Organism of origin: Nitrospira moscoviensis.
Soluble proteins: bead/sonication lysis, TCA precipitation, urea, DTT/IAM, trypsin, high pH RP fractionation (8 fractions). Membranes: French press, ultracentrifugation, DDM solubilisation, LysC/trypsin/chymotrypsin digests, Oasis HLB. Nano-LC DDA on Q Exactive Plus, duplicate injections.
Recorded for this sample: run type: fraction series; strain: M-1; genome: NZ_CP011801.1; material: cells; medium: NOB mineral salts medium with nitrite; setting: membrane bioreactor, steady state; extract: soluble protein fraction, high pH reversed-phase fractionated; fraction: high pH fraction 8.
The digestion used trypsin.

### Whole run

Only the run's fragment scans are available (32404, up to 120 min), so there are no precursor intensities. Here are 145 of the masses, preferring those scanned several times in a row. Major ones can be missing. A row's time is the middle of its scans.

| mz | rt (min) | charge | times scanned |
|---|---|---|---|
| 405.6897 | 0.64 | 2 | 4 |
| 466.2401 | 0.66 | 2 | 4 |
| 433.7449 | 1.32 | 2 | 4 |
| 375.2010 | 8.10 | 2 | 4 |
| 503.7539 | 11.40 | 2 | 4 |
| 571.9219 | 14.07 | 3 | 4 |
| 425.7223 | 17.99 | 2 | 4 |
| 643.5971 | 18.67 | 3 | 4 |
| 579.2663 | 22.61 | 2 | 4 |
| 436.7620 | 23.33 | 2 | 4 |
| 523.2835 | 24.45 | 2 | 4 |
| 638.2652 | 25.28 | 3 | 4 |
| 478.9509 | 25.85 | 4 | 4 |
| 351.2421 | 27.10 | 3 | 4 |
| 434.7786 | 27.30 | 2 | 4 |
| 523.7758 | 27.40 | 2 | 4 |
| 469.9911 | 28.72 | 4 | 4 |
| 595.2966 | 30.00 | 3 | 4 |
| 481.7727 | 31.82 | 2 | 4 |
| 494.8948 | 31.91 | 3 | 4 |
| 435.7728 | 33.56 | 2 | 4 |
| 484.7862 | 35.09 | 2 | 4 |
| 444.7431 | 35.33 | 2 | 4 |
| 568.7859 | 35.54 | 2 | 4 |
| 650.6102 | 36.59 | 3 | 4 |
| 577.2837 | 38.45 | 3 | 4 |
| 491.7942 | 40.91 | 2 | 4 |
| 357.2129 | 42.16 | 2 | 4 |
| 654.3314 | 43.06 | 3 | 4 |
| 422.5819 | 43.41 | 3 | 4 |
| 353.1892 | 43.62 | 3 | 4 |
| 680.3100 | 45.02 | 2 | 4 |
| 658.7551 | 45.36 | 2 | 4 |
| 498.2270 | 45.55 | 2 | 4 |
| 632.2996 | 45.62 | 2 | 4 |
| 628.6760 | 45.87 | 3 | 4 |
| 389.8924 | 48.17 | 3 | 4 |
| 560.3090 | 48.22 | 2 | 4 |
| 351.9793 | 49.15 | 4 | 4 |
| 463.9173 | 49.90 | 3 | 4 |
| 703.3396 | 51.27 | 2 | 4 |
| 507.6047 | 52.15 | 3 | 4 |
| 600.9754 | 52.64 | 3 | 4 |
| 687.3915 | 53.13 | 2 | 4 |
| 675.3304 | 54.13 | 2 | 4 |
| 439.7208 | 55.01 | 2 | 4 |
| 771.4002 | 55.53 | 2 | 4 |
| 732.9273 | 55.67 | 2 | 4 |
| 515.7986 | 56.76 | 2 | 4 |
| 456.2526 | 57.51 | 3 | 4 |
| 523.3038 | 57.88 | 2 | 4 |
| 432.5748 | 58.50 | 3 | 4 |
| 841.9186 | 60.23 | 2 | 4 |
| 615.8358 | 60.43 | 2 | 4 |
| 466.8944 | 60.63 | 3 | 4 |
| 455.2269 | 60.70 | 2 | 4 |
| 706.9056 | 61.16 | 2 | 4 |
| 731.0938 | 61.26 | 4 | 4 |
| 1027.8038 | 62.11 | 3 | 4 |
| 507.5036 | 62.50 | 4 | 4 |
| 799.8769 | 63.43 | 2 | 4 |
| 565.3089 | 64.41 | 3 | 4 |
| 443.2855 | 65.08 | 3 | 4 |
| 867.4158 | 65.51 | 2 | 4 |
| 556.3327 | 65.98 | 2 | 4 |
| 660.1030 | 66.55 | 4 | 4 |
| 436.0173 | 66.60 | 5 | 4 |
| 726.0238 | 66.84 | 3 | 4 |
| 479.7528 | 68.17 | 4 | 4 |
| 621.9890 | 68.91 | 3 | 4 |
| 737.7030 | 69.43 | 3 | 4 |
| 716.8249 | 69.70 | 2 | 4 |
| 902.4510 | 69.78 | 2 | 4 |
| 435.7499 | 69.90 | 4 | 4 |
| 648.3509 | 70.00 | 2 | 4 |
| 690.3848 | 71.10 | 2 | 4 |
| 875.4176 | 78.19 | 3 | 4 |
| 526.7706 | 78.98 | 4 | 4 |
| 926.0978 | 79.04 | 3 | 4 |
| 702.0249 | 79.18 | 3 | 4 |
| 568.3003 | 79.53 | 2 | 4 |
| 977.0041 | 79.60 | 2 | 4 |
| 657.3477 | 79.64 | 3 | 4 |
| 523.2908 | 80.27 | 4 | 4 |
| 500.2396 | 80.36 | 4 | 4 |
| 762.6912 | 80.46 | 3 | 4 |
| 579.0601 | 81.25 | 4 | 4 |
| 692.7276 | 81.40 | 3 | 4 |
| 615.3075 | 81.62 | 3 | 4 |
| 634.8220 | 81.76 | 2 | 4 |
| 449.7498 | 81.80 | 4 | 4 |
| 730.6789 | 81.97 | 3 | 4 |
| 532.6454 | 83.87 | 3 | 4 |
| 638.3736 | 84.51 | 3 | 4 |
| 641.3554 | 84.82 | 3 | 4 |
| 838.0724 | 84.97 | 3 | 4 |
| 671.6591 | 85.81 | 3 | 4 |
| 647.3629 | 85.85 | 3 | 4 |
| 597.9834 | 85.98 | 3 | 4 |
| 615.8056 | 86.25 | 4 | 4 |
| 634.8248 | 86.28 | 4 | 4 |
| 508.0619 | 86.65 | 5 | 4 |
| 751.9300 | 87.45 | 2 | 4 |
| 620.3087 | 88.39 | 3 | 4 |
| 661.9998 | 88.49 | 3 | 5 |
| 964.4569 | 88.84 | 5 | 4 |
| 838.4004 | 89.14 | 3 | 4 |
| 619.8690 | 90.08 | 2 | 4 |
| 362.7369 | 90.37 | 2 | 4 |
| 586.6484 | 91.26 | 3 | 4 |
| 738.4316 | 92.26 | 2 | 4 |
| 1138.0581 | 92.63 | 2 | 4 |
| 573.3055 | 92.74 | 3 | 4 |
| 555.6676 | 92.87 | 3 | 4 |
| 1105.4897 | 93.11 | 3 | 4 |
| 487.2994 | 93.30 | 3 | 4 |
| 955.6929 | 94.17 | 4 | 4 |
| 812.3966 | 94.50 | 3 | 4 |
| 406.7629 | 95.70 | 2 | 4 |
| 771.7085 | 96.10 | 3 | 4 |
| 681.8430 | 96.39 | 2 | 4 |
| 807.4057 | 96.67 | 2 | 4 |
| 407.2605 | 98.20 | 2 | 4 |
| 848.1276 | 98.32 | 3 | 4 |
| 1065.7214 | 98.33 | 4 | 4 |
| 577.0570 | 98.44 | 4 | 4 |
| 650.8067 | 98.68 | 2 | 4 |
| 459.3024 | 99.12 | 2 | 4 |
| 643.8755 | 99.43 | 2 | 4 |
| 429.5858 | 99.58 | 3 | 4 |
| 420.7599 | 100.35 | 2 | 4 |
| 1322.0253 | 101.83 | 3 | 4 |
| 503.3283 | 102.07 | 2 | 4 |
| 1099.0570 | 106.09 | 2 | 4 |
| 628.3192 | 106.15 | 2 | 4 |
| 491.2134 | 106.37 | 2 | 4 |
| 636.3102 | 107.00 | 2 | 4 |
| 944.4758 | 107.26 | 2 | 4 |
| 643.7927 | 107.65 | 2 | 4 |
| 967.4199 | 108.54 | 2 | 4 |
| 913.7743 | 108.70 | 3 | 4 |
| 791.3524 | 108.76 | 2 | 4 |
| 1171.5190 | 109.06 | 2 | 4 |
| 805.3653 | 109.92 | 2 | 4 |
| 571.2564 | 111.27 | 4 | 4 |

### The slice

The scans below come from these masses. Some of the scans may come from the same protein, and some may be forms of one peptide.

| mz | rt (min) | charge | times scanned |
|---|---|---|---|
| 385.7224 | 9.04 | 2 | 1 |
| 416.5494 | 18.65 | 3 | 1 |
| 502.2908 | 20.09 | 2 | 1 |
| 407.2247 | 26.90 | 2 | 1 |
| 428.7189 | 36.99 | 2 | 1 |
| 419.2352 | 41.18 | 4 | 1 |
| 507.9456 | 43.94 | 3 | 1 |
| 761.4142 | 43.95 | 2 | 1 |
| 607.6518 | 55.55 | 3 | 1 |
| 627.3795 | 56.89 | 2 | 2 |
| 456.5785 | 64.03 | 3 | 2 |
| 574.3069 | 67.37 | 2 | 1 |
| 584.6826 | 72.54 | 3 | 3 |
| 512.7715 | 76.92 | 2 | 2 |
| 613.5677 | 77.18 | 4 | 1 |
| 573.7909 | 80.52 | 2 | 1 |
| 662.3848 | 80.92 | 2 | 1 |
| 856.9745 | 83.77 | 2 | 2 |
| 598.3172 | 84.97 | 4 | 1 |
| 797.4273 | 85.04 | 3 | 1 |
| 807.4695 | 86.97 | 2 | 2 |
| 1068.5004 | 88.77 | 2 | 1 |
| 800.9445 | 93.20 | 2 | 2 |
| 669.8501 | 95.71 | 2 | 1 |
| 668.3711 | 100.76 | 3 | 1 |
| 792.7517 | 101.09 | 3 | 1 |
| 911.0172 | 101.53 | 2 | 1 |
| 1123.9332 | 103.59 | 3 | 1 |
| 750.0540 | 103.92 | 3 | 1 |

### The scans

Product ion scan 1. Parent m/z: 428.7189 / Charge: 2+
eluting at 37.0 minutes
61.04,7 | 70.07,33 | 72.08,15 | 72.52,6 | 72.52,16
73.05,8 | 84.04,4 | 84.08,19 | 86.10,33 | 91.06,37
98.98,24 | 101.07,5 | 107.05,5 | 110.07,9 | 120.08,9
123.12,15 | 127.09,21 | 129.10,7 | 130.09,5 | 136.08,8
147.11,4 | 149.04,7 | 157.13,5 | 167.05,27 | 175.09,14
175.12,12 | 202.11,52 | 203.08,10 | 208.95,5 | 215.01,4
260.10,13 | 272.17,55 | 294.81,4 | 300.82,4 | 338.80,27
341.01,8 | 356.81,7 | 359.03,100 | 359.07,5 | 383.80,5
Candidate: AMGLPDPR
Probability: 95%
Protein: Glycerol-3-phosphate acyltransferase (plsY, A0A0K2GFR7)
Peak identities: 70.07 (P immonium); 86.10 (L/I immonium); 175.09 (a2); 175.12 (y1); 203.08 (b2); 260.10 (b3); 272.17 (y2)

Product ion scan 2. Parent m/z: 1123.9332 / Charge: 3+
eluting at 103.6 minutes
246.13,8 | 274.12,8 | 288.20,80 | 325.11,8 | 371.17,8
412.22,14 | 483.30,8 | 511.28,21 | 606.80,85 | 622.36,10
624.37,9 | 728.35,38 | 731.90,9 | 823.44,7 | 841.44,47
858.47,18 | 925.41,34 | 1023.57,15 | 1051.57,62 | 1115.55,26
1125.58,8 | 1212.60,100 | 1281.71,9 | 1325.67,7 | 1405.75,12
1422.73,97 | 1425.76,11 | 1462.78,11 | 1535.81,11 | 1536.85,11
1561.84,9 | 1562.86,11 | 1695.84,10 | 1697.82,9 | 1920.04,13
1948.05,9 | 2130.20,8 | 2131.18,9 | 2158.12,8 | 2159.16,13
Candidate: EVDRLDIPLPSGLGVIC(+57.02)LPLPPC(+57.02)PISASDIR
Probability: 90%
Protein: Probable nicotinate-nucleotide adenylyltransferase (nadD, A0A0K2G904)
Peak identities: 246.13 (int. IC(+57.02)-CO); 274.12 (int. IC(+57.02)); 288.20 (y2); 371.17 (int. C(+57.02)LP); 412.22 (b7-H2O^2); 511.28 (int. PSGLGV); 606.80 (y11^2); 728.35 (b6); 731.90 (b14^2); 841.44 (b7); 858.47 (y8); 1051.57 (b9); 1115.55 (y10); 1212.60 (y11); 1325.67 (y12); 1405.75 (b13); 1422.73 (y13); 1462.78 (b14); 1535.81 (y14); 1561.84 (b15); 1695.84 (y15); 1948.05 (b18)

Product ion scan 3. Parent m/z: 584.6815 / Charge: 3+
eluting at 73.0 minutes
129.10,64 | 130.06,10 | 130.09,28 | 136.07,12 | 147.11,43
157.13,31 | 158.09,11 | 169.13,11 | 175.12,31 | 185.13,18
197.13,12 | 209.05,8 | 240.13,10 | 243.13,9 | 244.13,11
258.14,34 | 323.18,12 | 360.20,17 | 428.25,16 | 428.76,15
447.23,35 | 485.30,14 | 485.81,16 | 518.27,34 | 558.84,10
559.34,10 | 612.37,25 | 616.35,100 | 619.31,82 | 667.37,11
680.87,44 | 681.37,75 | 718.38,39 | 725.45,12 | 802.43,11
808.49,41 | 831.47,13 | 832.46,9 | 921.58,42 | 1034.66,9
Candidate: ALADKLPVILVTASGGAR
Probability: 99%
Protein: Acetyl-coenzyme A carboxylase carboxyl transferase subunit beta (accD, A0A0K2GA92)
Peak identities: 157.13 (a2); 158.09 (y1-NH3); 169.13 (int. PV-CO); 175.12 (y1); 185.13 (b2); 197.13 (int. PV); 244.13 (int. DK); 360.20 (y4); 428.25 (int. LADK); 447.23 (y5); 518.27 (y6); 612.37 (b6); 619.31 (y7); 718.38 (y8); 808.49 (b8); 831.47 (y9); 921.58 (b9); 1034.66 (b10)

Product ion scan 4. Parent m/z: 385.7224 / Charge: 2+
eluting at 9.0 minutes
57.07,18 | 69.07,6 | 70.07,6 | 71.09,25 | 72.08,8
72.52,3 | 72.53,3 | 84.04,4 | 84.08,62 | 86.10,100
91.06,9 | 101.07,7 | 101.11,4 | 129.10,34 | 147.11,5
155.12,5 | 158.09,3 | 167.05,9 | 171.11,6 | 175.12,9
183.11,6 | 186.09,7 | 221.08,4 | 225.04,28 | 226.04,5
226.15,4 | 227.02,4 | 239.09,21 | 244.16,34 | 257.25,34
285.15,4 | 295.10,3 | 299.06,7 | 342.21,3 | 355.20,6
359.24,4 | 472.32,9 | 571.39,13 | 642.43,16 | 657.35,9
Candidate: IGQVEPK
Probability: 98%
Protein: Glutamyl-tRNA(Gln) amidotransferase subunit A (gatA, A0A0K2GG32)
Peak identities: 70.07 (P immonium); 72.08 (V immonium); 84.04 (E-H2O immonium); 84.08 (K-NH3 immonium); 86.10 (L/I immonium); 101.07 (Q immonium); 101.11 (K immonium); 129.10 (y1-H2O); 147.11 (y1); 171.11 (b2); 226.15 (y2-H2O); 244.16 (y2); 285.15 (int. GQV); 355.20 (y3-H2O); 657.35 (y6)
Probably mixed in: KAVLIAR/2 at m/z 385.76, with 175.12 (y1); 359.24 (y3); 472.32 (y4); 571.39 (y5); 642.43 (y6)

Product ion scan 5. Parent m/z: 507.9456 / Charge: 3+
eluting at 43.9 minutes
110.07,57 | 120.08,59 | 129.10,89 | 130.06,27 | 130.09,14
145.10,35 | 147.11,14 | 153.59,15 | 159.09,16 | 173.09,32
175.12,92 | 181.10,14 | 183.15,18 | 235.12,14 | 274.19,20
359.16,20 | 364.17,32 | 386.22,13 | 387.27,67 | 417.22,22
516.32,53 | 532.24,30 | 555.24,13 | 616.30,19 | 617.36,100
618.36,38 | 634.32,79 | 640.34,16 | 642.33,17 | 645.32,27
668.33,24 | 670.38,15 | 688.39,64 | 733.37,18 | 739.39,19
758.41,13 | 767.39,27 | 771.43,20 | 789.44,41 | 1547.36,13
Candidate: KFTAGEVTATEIVR
Probability: 99%
Protein: Glutamyl-tRNA(Gln) amidotransferase subunit A (gatA, A0A0K2GG32)
Peak identities: 120.08 (F immonium); 145.10 (int. TA-CO); 173.09 (int. TA); 175.12 (y1); 274.19 (y2); 359.16 (int. TAGE); 386.22 (y7-H2O^2); 387.27 (y3); 516.32 (y4); 617.36 (y5); 634.32 (b6); 670.38 (y6-H2O); 688.39 (y6); 733.37 (b7); 771.43 (y7-H2O); 789.44 (y7)
Probably mixed in: RPEDGIVLIDQNR/3 at m/z 508.94, with 417.22 (y3); 532.24 (y4); 645.32 (y5); 668.33 (b6); 758.41 (y6)

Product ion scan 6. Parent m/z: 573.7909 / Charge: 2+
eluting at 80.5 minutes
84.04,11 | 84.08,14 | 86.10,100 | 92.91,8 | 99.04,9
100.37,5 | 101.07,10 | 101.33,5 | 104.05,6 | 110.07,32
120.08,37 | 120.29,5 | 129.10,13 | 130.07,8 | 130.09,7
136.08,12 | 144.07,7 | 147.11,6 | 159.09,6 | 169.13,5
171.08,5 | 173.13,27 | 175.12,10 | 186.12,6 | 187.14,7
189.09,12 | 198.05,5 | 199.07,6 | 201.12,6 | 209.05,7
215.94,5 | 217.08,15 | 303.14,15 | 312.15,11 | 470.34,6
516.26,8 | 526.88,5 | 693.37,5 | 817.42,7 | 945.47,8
Candidate: DTLSTLVNHF
Probability: 90%
Protein: Acetyl-coenzyme A carboxylase carboxyl transferase subunit beta (accD, A0A0K2GA92)
Peak identities: 86.10 (L/I immonium); 110.07 (H immonium); 120.08 (F immonium); 173.13 (int. LS-CO); 189.09 (a2); 199.07 (b2-H2O); 201.12 (int. LS); 217.08 (b2); 303.14 (y2); 312.15 (b3-H2O); 516.26 (y4); 817.42 (y7)

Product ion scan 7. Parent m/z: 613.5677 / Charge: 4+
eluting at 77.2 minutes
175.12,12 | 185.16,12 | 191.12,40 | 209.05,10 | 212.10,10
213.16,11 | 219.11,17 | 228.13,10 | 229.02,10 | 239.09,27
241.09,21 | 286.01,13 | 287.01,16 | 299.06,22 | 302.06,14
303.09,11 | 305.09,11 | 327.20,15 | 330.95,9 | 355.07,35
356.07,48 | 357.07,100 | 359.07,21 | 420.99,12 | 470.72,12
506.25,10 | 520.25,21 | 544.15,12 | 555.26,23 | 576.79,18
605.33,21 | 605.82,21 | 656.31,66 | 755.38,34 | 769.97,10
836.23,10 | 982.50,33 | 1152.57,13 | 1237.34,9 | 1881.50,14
Candidate: FAPNTGNHTAFVLVNLVTGHEGR
Probability: 90%
Protein: RND-type permease AcrB (acrB, A0A0K2GAM3)
Peak identities: 175.12 (y1); 191.12 (a2); 219.11 (b2); 327.20 (int. LVN); 470.72 (b9^2); 555.26 (y5); 656.31 (y6); 755.38 (y7); 982.50 (y9)

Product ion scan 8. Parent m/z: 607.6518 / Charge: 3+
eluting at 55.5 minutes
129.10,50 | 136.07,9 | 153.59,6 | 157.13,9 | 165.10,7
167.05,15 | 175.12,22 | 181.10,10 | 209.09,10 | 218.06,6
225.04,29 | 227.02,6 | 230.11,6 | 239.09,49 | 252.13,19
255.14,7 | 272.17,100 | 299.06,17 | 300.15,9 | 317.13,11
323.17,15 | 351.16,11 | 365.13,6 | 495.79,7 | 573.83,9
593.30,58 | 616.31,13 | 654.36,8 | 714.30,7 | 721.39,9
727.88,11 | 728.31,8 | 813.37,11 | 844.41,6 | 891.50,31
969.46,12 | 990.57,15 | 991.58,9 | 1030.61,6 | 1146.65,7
Candidate: QPAAFC(+57.02)GVVGLKPTYGR
Probability: 90%
Protein: Glutamyl-tRNA(Gln) amidotransferase subunit A (gatA, A0A0K2GG32)
Peak identities: 136.07 (Y immonium); 175.12 (y1); 209.09 (b2-NH3); 317.13 (int. C(+57.02)GV); 351.16 (b4-NH3); 365.13 (int. FC(+57.02)G); 495.79 (y9^2); 573.83 (y11^2); 593.30 (y5); 654.36 (b13-H2O^2); 714.30 (b7-H2O); 721.39 (y6); 813.37 (b8-H2O); 891.50 (y8); 969.46 (b10-H2O); 990.57 (y9); 1146.65 (y11)

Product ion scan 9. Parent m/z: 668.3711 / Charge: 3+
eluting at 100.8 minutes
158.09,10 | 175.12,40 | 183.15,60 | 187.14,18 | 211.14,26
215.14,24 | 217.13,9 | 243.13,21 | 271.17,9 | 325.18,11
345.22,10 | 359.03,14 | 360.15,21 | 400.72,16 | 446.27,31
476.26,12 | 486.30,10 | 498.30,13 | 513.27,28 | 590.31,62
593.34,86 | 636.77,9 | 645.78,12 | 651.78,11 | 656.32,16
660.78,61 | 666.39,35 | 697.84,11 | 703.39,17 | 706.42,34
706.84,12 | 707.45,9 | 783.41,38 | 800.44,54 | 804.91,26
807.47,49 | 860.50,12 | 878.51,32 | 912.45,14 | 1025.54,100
Candidate: IEVRPAPFDVATLFSALR as its M+1 isotope
Probability: 99%
Protein: histidine kinase (NITMOv2_2683, A0A0K2GDR0)
Peak identities: 158.09 (y1-NH3); 175.12 (y1); 215.14 (a2); 243.13 (b2); 271.17 (y2-NH3); 325.18 (b6-NH3^2); 360.15 (int. PFD); 446.27 (y4); 498.30 (b4); 513.27 (b9^2); 593.34 (y5); 666.39 (b6); 706.42 (y6); 807.47 (y7); 860.50 (y8-H2O); 878.51 (y8); 1025.54 (b9)

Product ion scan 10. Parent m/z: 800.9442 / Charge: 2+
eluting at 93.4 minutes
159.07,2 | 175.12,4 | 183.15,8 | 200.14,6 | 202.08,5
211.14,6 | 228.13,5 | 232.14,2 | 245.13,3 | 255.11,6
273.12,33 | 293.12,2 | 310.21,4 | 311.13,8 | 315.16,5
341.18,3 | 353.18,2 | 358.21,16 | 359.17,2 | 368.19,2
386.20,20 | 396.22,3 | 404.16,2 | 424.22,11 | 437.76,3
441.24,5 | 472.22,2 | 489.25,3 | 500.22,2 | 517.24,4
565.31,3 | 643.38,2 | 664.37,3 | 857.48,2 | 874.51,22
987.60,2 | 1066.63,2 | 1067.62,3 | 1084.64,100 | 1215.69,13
Candidate: ASNLMPIPIVSFVGR
Probability: 99%
Protein: Molybdopterin-guanine dinucleotide biosynthesis protein B (mobB, A0A0K2GHH0)
Peak identities: 159.07 (b2); 175.12 (y1); 183.15 (int. PI-CO); 200.14 (int. NL-CO); 202.08 (int. SN); 211.14 (int. PI); 228.13 (int. NL); 232.14 (y2); 245.13 (a3); 255.11 (b3-H2O); 273.12 (b3); 310.21 (int. PIV); 315.16 (int. SNL); 358.21 (a4); 359.17 (int. NLM); 368.19 (b4-H2O); 386.20 (b4); 437.76 (y8^2); 489.25 (a5); 500.22 (b5-NH3); 517.24 (b5); 565.31 (y5); 643.38 (int. PIVSFV); 664.37 (y6); 857.48 (y8-NH3); 874.51 (y8); 987.60 (y9); 1066.63 (y10-H2O); 1067.62 (y10-NH3); 1084.64 (y10); 1215.69 (y11)

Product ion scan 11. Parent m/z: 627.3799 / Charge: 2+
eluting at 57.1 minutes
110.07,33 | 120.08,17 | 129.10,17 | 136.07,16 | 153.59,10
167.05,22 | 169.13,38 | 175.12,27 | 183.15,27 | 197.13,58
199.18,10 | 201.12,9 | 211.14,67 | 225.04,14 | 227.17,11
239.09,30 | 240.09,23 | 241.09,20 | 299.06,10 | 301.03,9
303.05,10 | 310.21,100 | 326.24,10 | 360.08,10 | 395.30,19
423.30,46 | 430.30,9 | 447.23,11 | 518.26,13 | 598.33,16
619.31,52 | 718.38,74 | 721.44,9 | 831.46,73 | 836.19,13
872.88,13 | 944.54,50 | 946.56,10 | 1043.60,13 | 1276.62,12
Compared with scan 3, this peptide measures about 498.28 Da lighter. Shared peaks include scan 3's y1, y5, y6, y7, y8 and y9. Shifted by that mass: that scan's b8 to 310.21 (b3 here), b9 to 423.30 (b4 here).
Candidate: LPVILVTASGGAR
Probability: 99%
Protein: Acetyl-coenzyme A carboxylase carboxyl transferase subunit beta (accD, A0A0K2GA92)
Peak identities: 169.13 (int. PV-CO); 175.12 (y1); 183.15 (a2); 197.13 (int. PV); 199.18 (int. IL-CO); 201.12 (int. VT); 211.14 (b2); 227.17 (int. IL); 310.21 (b3); 326.24 (int. VIL); 395.30 (a4); 423.30 (b4); 447.23 (y5); 518.26 (y6); 619.31 (y7); 718.38 (y8); 831.46 (y9); 944.54 (y10); 1043.60 (y11)

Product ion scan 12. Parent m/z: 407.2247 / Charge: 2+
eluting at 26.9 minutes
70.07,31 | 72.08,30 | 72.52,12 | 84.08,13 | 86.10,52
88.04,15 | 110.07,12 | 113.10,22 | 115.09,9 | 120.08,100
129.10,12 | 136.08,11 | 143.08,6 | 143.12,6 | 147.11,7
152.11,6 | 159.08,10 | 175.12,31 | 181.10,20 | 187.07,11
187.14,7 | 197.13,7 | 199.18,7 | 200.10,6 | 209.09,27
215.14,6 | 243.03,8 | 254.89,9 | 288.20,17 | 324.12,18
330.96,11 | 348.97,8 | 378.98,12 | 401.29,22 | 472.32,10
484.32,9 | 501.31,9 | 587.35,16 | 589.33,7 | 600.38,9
Candidate: EPDALLR
Probability: 99%
Protein: Probable nicotinate-nucleotide adenylyltransferase (nadD, A0A0K2G904)
Peak identities: 70.07 (P immonium); 86.10 (L/I immonium); 88.04 (D immonium); 175.12 (y1); 209.09 (b2-H2O); 288.20 (y2); 324.12 (b3-H2O); 401.29 (y3); 472.32 (y4); 587.35 (y5)

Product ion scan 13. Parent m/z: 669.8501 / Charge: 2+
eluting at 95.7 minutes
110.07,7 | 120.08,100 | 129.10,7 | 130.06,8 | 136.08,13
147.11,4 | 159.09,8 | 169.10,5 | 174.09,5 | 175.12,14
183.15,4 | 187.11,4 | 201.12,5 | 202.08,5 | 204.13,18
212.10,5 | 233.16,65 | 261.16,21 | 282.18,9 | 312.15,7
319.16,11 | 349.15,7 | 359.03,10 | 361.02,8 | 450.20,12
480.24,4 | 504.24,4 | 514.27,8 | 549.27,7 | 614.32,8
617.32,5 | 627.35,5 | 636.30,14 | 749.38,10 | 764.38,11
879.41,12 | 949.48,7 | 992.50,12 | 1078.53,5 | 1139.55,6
Candidate: FLESLLSVMDGK
Probability: 99%
Protein: Iron-containing redox enzyme family protein (NITMOv2_2372, A0A0K2GDV4)
Peak identities: 120.08 (F immonium); 129.10 (y1-H2O); 147.11 (y1); 187.11 (y2-NH3); 201.12 (int. SL); 204.13 (y2); 233.16 (a2); 261.16 (b2); 319.16 (y3); 450.20 (y4); 549.27 (y5); 636.30 (y6); 749.38 (y7); 1078.53 (y10)
Probably mixed in: NSFLDFLEAER/2 at m/z 670.82, with 175.12 (y1); 202.08 (b2); 349.15 (b3); 504.24 (y4); 617.32 (y5); 879.41 (y7); 992.50 (y8)

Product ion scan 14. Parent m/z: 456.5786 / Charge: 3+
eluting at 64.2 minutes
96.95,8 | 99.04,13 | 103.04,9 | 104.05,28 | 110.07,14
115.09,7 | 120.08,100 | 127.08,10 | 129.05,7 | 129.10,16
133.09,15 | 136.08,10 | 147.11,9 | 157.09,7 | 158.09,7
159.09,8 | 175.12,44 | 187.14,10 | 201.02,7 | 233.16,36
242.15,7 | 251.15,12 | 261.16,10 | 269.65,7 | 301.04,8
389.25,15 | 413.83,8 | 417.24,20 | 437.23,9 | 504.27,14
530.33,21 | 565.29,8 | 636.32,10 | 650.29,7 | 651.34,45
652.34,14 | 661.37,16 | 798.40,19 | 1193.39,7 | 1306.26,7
Candidate: LHWQAAMLLER
Probability: 99%
Protein: RCK C-terminal domain-containing protein (NITMOv2_2059, A0A0K2GBZ5)
Peak identities: 104.05 (M immonium); 110.07 (H immonium); 158.09 (y1-NH3); 159.09 (W immonium); 175.12 (y1); 251.15 (b2); 417.24 (y3); 437.23 (b3); 530.33 (y4); 565.29 (b4); 636.32 (b5); 661.37 (y5)

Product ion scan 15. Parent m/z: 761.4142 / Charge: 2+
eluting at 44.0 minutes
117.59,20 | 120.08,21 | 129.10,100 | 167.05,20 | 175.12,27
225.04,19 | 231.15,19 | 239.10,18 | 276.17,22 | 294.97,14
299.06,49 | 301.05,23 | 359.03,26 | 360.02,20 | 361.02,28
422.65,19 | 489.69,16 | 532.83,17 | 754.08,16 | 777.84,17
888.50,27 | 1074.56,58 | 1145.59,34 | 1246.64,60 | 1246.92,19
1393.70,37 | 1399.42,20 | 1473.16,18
Candidate: KFTAGEVTATEIVR
Probability: 90%
Protein: Glutamyl-tRNA(Gln) amidotransferase subunit A (gatA, A0A0K2GG32)
Peak identities: 120.08 (F immonium); 175.12 (y1); 276.17 (b2); 888.50 (y8); 1393.70 (y13)

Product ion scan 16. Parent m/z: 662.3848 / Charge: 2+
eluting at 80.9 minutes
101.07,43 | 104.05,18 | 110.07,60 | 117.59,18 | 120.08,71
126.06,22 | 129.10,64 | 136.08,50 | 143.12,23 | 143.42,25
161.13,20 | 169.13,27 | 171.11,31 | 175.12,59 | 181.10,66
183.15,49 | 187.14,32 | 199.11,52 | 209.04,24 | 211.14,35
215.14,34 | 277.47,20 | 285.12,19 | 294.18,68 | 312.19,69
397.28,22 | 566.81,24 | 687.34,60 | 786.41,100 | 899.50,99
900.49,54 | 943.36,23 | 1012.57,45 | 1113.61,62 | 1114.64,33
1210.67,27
Candidate: IPTILVTTFYR
Probability: 99%
Protein: RND-type permease AcrB (acrB, A0A0K2GAM3)
Peak identities: 120.08 (F immonium); 136.08 (Y immonium); 171.11 (int. PT-CO); 175.12 (y1); 181.10 (int. PT-H2O); 183.15 (a2); 187.14 (int. TI-CO); 199.11 (int. PT); 211.14 (b2); 215.14 (int. TI); 294.18 (b3-H2O); 312.19 (b3); 687.34 (y5); 786.41 (y6); 899.50 (y7); 1012.57 (y8); 1113.61 (y9); 1210.67 (y10)

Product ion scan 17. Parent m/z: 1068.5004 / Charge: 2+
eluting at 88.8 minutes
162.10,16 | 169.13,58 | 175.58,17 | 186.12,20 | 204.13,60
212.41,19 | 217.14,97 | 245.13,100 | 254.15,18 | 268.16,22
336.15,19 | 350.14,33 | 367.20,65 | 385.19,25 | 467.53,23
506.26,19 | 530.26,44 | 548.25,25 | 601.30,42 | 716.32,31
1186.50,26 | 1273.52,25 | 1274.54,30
Candidate: IMLGTYALSSGYYDAYYGK
Probability: 90%
Protein: Glutamyl-tRNA(Gln) amidotransferase subunit A (gatA, A0A0K2GG32)
Peak identities: 186.12 (y2-H2O); 204.13 (y2); 217.14 (a2); 245.13 (b2); 336.15 (int. TYA); 350.14 (int. YDA); 367.20 (y3); 530.26 (y4); 601.30 (y5); 716.32 (y6); 1186.50 (y10); 1273.52 (y11)

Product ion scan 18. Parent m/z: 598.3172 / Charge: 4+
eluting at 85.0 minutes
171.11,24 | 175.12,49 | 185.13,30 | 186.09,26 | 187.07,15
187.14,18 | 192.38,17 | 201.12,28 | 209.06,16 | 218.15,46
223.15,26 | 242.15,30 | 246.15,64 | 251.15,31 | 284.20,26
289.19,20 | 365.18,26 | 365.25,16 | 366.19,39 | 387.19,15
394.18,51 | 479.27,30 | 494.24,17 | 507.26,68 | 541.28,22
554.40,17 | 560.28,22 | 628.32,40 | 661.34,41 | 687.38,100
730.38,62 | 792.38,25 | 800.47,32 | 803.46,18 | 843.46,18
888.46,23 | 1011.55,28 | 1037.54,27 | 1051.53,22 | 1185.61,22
Candidate: LGLLGGSFNPIHFGHLGIAQDAR
Probability: 90%
Protein: Probable nicotinate-nucleotide adenylyltransferase (nadD, A0A0K2G904)
Peak identities: 171.11 (b2); 175.12 (y1); 242.15 (int. GIA); 246.15 (y2); 284.20 (b3); 560.28 (y5); 661.34 (y12^2); 730.38 (y7); 843.46 (y8); 1037.54 (y10)

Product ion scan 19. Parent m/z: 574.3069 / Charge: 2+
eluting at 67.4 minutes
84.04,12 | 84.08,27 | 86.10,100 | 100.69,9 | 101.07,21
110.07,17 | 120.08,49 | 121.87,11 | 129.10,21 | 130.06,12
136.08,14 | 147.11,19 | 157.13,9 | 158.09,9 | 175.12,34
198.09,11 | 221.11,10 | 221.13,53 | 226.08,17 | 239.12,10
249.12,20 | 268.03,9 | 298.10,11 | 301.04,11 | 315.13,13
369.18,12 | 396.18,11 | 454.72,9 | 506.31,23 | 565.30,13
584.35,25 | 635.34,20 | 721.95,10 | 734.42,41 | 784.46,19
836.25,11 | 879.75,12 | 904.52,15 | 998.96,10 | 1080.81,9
Candidate: QDAVVEALFR
Probability: 99%
Protein: Putative thiol oxidoreductase, DsbA family, FrnE subfamily (NITMOv2_0012, A0A0K2G672)
Peak identities: 84.04 (E-H2O immonium); 86.10 (L/I immonium); 101.07 (a1); 120.08 (F immonium); 158.09 (y1-NH3); 175.12 (y1); 226.08 (b2-H2O); 298.10 (b3-NH3); 315.13 (b3); 396.18 (b4-H2O); 506.31 (y4); 565.30 (precursor-H2O^2); 635.34 (y5); 734.42 (y6); 904.52 (y8)

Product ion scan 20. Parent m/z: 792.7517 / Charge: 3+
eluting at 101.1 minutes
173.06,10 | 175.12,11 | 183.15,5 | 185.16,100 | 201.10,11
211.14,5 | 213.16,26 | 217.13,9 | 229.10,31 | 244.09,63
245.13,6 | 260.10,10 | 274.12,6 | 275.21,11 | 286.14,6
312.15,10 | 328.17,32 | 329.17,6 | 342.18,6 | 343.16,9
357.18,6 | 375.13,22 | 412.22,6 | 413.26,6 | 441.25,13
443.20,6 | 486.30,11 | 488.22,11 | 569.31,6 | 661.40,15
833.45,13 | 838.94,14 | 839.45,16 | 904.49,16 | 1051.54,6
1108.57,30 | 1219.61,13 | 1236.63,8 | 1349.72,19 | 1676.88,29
Candidate: VIDGAMLPMVLQGFAGDC(+57.02)LLKK
Probability: 90%
Protein: Uncharacterized protein (NITMOv2_2092, A0A0K2GCD0)
Peak identities: 173.06 (int. DG); 183.15 (int. LP-CO); 185.16 (a2); 201.10 (int. PM-CO); 211.14 (int. LP); 213.16 (b2); 217.13 (int. ML-CO); 229.10 (int. PM); 244.09 (int. DGA); 245.13 (int. ML); 260.10 (int. GAM); 274.12 (int. C(+57.02)L); 275.21 (y2); 286.14 (int. IDG); 328.17 (int. PMV); 342.18 (int. MLP); 357.18 (int. IDGA); 375.13 (int. DGAM); 441.25 (int. LPMV); 569.31 (int. PMVLQ); 661.40 (y5); 833.45 (y7); 838.94 (y15^2); 839.45 (y15^2 isotope); 904.49 (y8); 1108.57 (y10); 1219.61 (y11-NH3); 1236.63 (y11); 1349.72 (y12); 1676.88 (y15)

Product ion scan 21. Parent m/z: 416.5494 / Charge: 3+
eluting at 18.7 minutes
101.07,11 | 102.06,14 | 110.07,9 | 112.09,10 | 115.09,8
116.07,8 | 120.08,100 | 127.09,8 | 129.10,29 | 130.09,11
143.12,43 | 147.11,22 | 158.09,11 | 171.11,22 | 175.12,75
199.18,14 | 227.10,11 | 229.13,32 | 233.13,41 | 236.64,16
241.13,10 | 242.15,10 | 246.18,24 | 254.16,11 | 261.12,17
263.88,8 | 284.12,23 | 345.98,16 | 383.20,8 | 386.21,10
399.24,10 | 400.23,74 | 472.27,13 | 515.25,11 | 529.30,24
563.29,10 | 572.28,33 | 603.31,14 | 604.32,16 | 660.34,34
Candidate: TRQEGFGPEVK
Probability: 99%
Protein: Glutamyl-tRNA(Gln) amidotransferase subunit A (gatA, A0A0K2GG32)
Peak identities: 101.07 (Q immonium); 102.06 (E immonium); 112.09 (R-NH3 immonium); 120.08 (F immonium); 129.10 (y1-H2O); 130.09 (y1-NH3); 147.11 (y1); 236.64 (y4^2); 241.13 (b2-NH3); 246.18 (y2); 284.12 (int. GPE); 386.21 (b3); 472.27 (y4); 515.25 (b4); 529.30 (y5); 572.28 (b5)

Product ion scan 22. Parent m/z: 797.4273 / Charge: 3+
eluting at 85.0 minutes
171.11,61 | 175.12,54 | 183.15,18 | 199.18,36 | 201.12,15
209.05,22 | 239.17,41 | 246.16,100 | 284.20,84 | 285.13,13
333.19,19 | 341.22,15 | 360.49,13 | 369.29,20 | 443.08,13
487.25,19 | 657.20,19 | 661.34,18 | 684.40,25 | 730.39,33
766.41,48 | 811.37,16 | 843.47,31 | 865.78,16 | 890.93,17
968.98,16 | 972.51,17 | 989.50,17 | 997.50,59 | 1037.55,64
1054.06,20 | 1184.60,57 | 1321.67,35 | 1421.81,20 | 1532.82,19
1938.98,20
Same neutral mass as scan 18, at another charge and at about the same time. Shared peaks include scan 18's b2, b3, y1, y2, y7, y8, y10 and y12^2.
Candidate: LGLLGGSFNPIHFGHLGIAQDAR
Probability: 99%
Protein: Probable nicotinate-nucleotide adenylyltransferase (nadD, A0A0K2G904)
Peak identities: 171.11 (b2); 175.12 (y1); 246.16 (y2); 284.20 (b3); 285.13 (int. HF); 341.22 (int. GLLG); 661.34 (y12^2); 730.39 (y7); 766.41 (y14^2); 843.47 (y8); 968.98 (y18^2); 997.50 (y19^2); 1037.55 (y10); 1054.06 (y20^2); 1184.60 (y11); 1321.67 (y12)

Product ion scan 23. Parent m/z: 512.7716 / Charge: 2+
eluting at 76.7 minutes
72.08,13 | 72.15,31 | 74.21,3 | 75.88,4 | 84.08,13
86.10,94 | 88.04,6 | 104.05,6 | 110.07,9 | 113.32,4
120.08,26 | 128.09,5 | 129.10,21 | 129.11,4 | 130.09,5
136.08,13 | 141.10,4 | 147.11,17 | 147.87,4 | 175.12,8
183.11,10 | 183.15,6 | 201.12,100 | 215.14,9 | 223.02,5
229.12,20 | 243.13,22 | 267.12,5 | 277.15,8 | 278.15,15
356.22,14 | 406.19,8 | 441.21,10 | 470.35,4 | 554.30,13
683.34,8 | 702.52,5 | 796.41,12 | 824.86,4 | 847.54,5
Candidate: DLLELYMK
Probability: 99%
Protein: Glutamyl-tRNA(Gln) amidotransferase subunit A (gatA, A0A0K2GG32)
Peak identities: 84.08 (K-NH3 immonium); 86.10 (L/I immonium); 88.04 (a1); 104.05 (M immonium); 129.10 (y1-H2O); 130.09 (y1-NH3); 136.08 (Y immonium); 147.11 (y1); 201.12 (a2); 215.14 (int. LE-CO); 229.12 (b2); 243.13 (int. LE); 277.15 (int. LY); 278.15 (y2); 356.22 (int. LLE); 406.19 (int. ELY); 441.21 (y3); 554.30 (y4); 683.34 (y5); 796.41 (y6)

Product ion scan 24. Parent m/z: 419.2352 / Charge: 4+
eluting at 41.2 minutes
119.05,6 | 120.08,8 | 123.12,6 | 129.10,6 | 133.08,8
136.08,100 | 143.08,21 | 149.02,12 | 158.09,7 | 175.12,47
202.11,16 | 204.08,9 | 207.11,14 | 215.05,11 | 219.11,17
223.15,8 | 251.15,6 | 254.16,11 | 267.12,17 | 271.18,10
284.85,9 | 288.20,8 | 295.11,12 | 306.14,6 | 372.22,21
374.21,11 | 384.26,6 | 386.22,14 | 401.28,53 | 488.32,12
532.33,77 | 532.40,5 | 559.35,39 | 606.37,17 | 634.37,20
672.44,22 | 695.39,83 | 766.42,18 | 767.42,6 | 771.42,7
Candidate: AC(+57.02)PRPPSVHIATVLR
Probability: 90%
Protein: RCK C-terminal domain-containing protein (NITMOv2_2059, A0A0K2GBZ5)
Peak identities: 158.09 (y1-NH3); 175.12 (y1); 204.08 (a2); 271.18 (y2-NH3); 288.20 (y2); 488.32 (y4); 559.35 (y5); 672.44 (y6)
Probably mixed in: AAYMLIR/2 at m/z 419.23, with 143.08 (b2); 306.14 (b3); 401.28 (y3); 532.33 (y4); 695.39 (y5); 766.42 (y6)

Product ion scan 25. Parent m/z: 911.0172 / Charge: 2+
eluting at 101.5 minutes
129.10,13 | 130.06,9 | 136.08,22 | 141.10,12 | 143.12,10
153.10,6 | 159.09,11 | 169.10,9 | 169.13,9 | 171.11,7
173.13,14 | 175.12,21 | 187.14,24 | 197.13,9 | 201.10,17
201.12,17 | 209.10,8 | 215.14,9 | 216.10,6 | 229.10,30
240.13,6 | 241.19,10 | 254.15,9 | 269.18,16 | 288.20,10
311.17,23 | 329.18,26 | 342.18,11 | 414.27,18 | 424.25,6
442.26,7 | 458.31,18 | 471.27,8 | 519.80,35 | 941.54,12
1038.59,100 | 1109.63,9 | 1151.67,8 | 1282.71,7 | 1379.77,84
Candidate: SLAGLPMLPPLASDVLAR
Probability: 99%
Protein: Probable nicotinate-nucleotide adenylyltransferase (nadD, A0A0K2G904)
Peak identities: 143.12 (int. GL-CO); 171.11 (int. GL); 173.13 (a2); 175.12 (y1); 201.10 (int. PM-CO); 201.12 (b2); 229.10 (int. PM); 254.15 (b3-H2O); 311.17 (b4-H2O); 329.18 (b4); 342.18 (int. LPM); 414.27 (a5); 424.25 (b5-H2O); 442.26 (b5); 458.31 (y4); 471.27 (y9^2); 519.80 (y10^2); 941.54 (y9); 1038.59 (y10); 1151.67 (y11); 1282.71 (y12); 1379.77 (y13)

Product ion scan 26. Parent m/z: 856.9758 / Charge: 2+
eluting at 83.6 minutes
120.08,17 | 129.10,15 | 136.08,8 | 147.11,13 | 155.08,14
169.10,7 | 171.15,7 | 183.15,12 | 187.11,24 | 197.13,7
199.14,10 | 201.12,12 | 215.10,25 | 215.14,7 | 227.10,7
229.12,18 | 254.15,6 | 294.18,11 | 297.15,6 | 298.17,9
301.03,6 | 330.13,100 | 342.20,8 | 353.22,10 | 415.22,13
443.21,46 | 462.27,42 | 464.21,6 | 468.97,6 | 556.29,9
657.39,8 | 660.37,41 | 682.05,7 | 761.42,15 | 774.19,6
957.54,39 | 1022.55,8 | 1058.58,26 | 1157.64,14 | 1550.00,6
Candidate: DVDLIVTPVTPTPAFK
Probability: 99%
Protein: Glutamyl-tRNA(Gln) amidotransferase subunit A (gatA, A0A0K2GG32)
Peak identities: 120.08 (F immonium); 129.10 (y1-H2O); 147.11 (y1); 169.10 (int. PA); 187.11 (a2); 197.13 (int. PV); 201.12 (int. VT); 215.10 (b2); 229.12 (int. DL); 294.18 (y2); 298.17 (int. VTP); 330.13 (b3); 342.20 (int. DLI); 415.22 (a4); 443.21 (b4); 462.27 (y4); 556.29 (b5); 660.37 (y6); 761.42 (y7); 957.54 (y9); 1058.58 (y10); 1157.64 (y11)

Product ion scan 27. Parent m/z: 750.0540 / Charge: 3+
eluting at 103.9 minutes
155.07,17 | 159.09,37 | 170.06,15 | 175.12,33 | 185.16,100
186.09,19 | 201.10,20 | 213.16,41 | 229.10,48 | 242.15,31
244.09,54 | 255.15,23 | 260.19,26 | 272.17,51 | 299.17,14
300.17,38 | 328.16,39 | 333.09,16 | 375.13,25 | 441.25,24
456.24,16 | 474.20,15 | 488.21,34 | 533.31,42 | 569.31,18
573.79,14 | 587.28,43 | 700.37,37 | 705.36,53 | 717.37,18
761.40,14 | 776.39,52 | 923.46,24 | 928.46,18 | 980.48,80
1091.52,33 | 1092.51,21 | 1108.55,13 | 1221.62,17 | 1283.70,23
Against scan 20, the neutral mass is about 128.09 Da lighter. Shared peaks include that scan's b2. Moved by the same mass: scan 20's y5 to 533.31 (y4 here), y7 to 705.36 (y6 here), y8 to 776.39 (y7 here), y10 to 980.48 (y9 here), y11 to 1108.55 (y10 here).
Candidate: VIDGAMLPMVLQGFAGDC(+57.02)LLK
Probability: 99%
Protein: Uncharacterized protein (NITMOv2_2092, A0A0K2GCD0)
Peak identities: 185.16 (a2); 201.10 (int. PM-CO); 213.16 (b2); 229.10 (int. PM); 242.15 (int. LQ); 244.09 (int. DGA); 260.19 (y2); 333.09 (int. GDC(+57.02)); 375.13 (int. DGAM); 441.25 (int. LPMV); 456.24 (b5); 533.31 (y4); 587.28 (b6); 700.37 (b7); 705.36 (y6); 717.37 (y13-H2O^2); 776.39 (y7); 923.46 (y8); 928.46 (b9); 980.48 (y9); 1091.52 (y10-NH3); 1108.55 (y10); 1221.62 (y11)
Probably mixed in: AGGILAELEIPYELLVVSAHR/3 at m/z 750.75, with 175.12 (y1); 186.09 (b3); 299.17 (b4); 569.31 (y5); 1283.70 (y11)

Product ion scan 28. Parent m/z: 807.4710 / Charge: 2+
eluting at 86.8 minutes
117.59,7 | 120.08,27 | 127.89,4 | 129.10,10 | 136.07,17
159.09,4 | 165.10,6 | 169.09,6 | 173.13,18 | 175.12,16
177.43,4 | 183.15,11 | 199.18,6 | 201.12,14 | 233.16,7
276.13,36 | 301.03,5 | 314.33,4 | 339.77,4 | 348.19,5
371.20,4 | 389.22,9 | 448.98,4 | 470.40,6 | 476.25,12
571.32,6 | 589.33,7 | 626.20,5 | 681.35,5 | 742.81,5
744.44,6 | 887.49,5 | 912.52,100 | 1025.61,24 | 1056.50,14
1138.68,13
Candidate: TVFQIIPAGSILQAR
Probability: 99%
Protein: histidine kinase (NITMOv2_2683, A0A0K2GDR0)
Peak identities: 120.08 (F immonium); 173.13 (a2); 175.12 (y1); 201.12 (b2); 276.13 (int. FQ); 348.19 (b3); 476.25 (b4); 571.32 (b5-H2O); 589.33 (b5); 744.44 (y7); 912.52 (y9); 1025.61 (y10); 1138.68 (y11)

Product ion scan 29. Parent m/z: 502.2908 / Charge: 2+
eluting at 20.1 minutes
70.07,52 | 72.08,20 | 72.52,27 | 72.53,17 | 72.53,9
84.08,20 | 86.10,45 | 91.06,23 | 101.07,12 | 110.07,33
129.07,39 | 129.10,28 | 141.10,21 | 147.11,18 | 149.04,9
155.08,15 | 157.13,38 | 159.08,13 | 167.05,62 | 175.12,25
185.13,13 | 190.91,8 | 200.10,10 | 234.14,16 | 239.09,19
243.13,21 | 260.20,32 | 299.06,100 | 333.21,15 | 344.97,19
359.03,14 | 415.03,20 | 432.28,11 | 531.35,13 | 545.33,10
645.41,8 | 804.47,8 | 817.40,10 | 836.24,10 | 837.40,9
Candidate: AGASSVVVVSK
Probability: 99%
Protein: Molybdopterin-guanine dinucleotide biosynthesis protein B (mobB, A0A0K2GHH0)
Peak identities: 72.08 (V immonium); 84.08 (K-NH3 immonium); 101.07 (a2); 129.07 (b2); 129.10 (y1-H2O); 147.11 (y1); 200.10 (b3); 234.14 (y2); 333.21 (y3); 432.28 (y4); 531.35 (y5); 804.47 (y8)

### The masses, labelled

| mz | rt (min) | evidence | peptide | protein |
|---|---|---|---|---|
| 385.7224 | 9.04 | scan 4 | IGQVEPK | gatA |
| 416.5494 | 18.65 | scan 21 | TRQEGFGPEVK | gatA |
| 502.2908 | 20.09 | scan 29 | AGASSVVVVSK | mobB |
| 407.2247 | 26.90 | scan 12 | EPDALLR | nadD |
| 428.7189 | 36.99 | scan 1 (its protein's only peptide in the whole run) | AMGLPDPR | plsY (rests on one peptide) |
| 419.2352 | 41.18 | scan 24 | AC(+57.02)PRPPSVHIATVLR | RCK C-terminal domain-containing protein (A0A0K2GBZ5) |
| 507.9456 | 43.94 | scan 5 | KFTAGEVTATEIVR | gatA |
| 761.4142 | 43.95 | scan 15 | KFTAGEVTATEIVR | gatA |
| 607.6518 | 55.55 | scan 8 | QPAAFC(+57.02)GVVGLKPTYGR | gatA |
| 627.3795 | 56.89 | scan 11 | LPVILVTASGGAR | accD |
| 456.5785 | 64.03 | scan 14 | LHWQAAMLLER | RCK C-terminal domain-containing protein (A0A0K2GBZ5) |
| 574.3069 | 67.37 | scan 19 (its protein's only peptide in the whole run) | QDAVVEALFR | Putative thiol oxidoreductase, DsbA family, FrnE subfamily (A0A0K2G672) (rests on one peptide) |
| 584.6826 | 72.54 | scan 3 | ALADKLPVILVTASGGAR | accD |
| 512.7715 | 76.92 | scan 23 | DLLELYMK | gatA |
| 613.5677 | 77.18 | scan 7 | FAPNTGNHTAFVLVNLVTGHEGR | acrB |
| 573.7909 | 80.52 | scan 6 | DTLSTLVNHF | accD |
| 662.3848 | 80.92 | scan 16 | IPTILVTTFYR | acrB |
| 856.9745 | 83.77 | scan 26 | DVDLIVTPVTPTPAFK | gatA |
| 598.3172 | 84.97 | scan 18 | LGLLGGSFNPIHFGHLGIAQDAR | nadD |
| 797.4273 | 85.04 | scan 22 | LGLLGGSFNPIHFGHLGIAQDAR | nadD |
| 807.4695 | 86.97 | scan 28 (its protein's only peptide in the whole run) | TVFQIIPAGSILQAR | histidine kinase (A0A0K2GDR0) (rests on one peptide) |
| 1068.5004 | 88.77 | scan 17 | IMLGTYALSSGYYDAYYGK | gatA |
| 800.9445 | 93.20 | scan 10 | ASNLMPIPIVSFVGR | mobB |
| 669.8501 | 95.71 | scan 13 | FLESLLSVMDGK | Iron-containing redox enzyme family protein (A0A0K2GDV4) |
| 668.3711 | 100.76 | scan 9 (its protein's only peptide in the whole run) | IEVRPAPFDVATLFSALR as its M+1 isotope | histidine kinase (A0A0K2GDR0) (rests on one peptide) |
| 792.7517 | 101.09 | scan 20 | VIDGAMLPMVLQGFAGDC(+57.02)LLKK | Uncharacterized protein (A0A0K2GCD0) |
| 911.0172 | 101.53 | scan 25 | SLAGLPMLPPLASDVLAR | nadD |
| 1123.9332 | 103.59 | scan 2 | EVDRLDIPLPSGLGVIC(+57.02)LPLPPC(+57.02)PISASDIR | nadD |
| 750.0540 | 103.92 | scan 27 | VIDGAMLPMVLQGFAGDC(+57.02)LLK | Uncharacterized protein (A0A0K2GCD0) |

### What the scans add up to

- Scans 2, 12, 18, 22 and 25: 4 peptides of Probable nicotinate-nucleotide adenylyltransferase (nadD, A0A0K2G904). These scans cover residues 3-25, 118-124, 140-157 and 162-192 of its 228 residues.
- Scans 3, 6 and 11: 3 peptides of Acetyl-coenzyme A carboxylase carboxyl transferase subunit beta (accD, A0A0K2GA92). These scans cover residues 150-167 and 269-278 of its 278 residues.
- Scans 4, 5, 8, 15, 17, 21, 23 and 26: 7 peptides of Glutamyl-tRNA(Gln) amidotransferase subunit A (gatA, A0A0K2GG32). These scans cover residues 14-27, 33-39, 181-197, 339-357, 360-378 and 396-411 of its 488 residues.
- Scans 7 and 16: 2 peptides of RND-type permease AcrB (acrB, A0A0K2GAM3). These scans cover residues 41-51 and 611-633 of its 1089 residues.
- Scans 9 and 28: 2 peptides of histidine kinase (NITMOv2_2683, A0A0K2GDR0). These scans cover residues 293-310 and 495-509 of its 723 residues.
- Scans 10 and 29: 2 peptides of Molybdopterin-guanine dinucleotide biosynthesis protein B (mobB, A0A0K2GHH0). These scans cover residues 2-16 and 64-74 of its 177 residues.
- Scans 14 and 24: 2 peptides of RCK C-terminal domain-containing protein (NITMOv2_2059, A0A0K2GBZ5). These scans cover residues 40-50 and 152-166 of its 215 residues.
- Scans 20 and 27: 2 peptides of Uncharacterized protein (NITMOv2_2092, A0A0K2GCD0). These scans cover residues 98-119 of its 128 residues.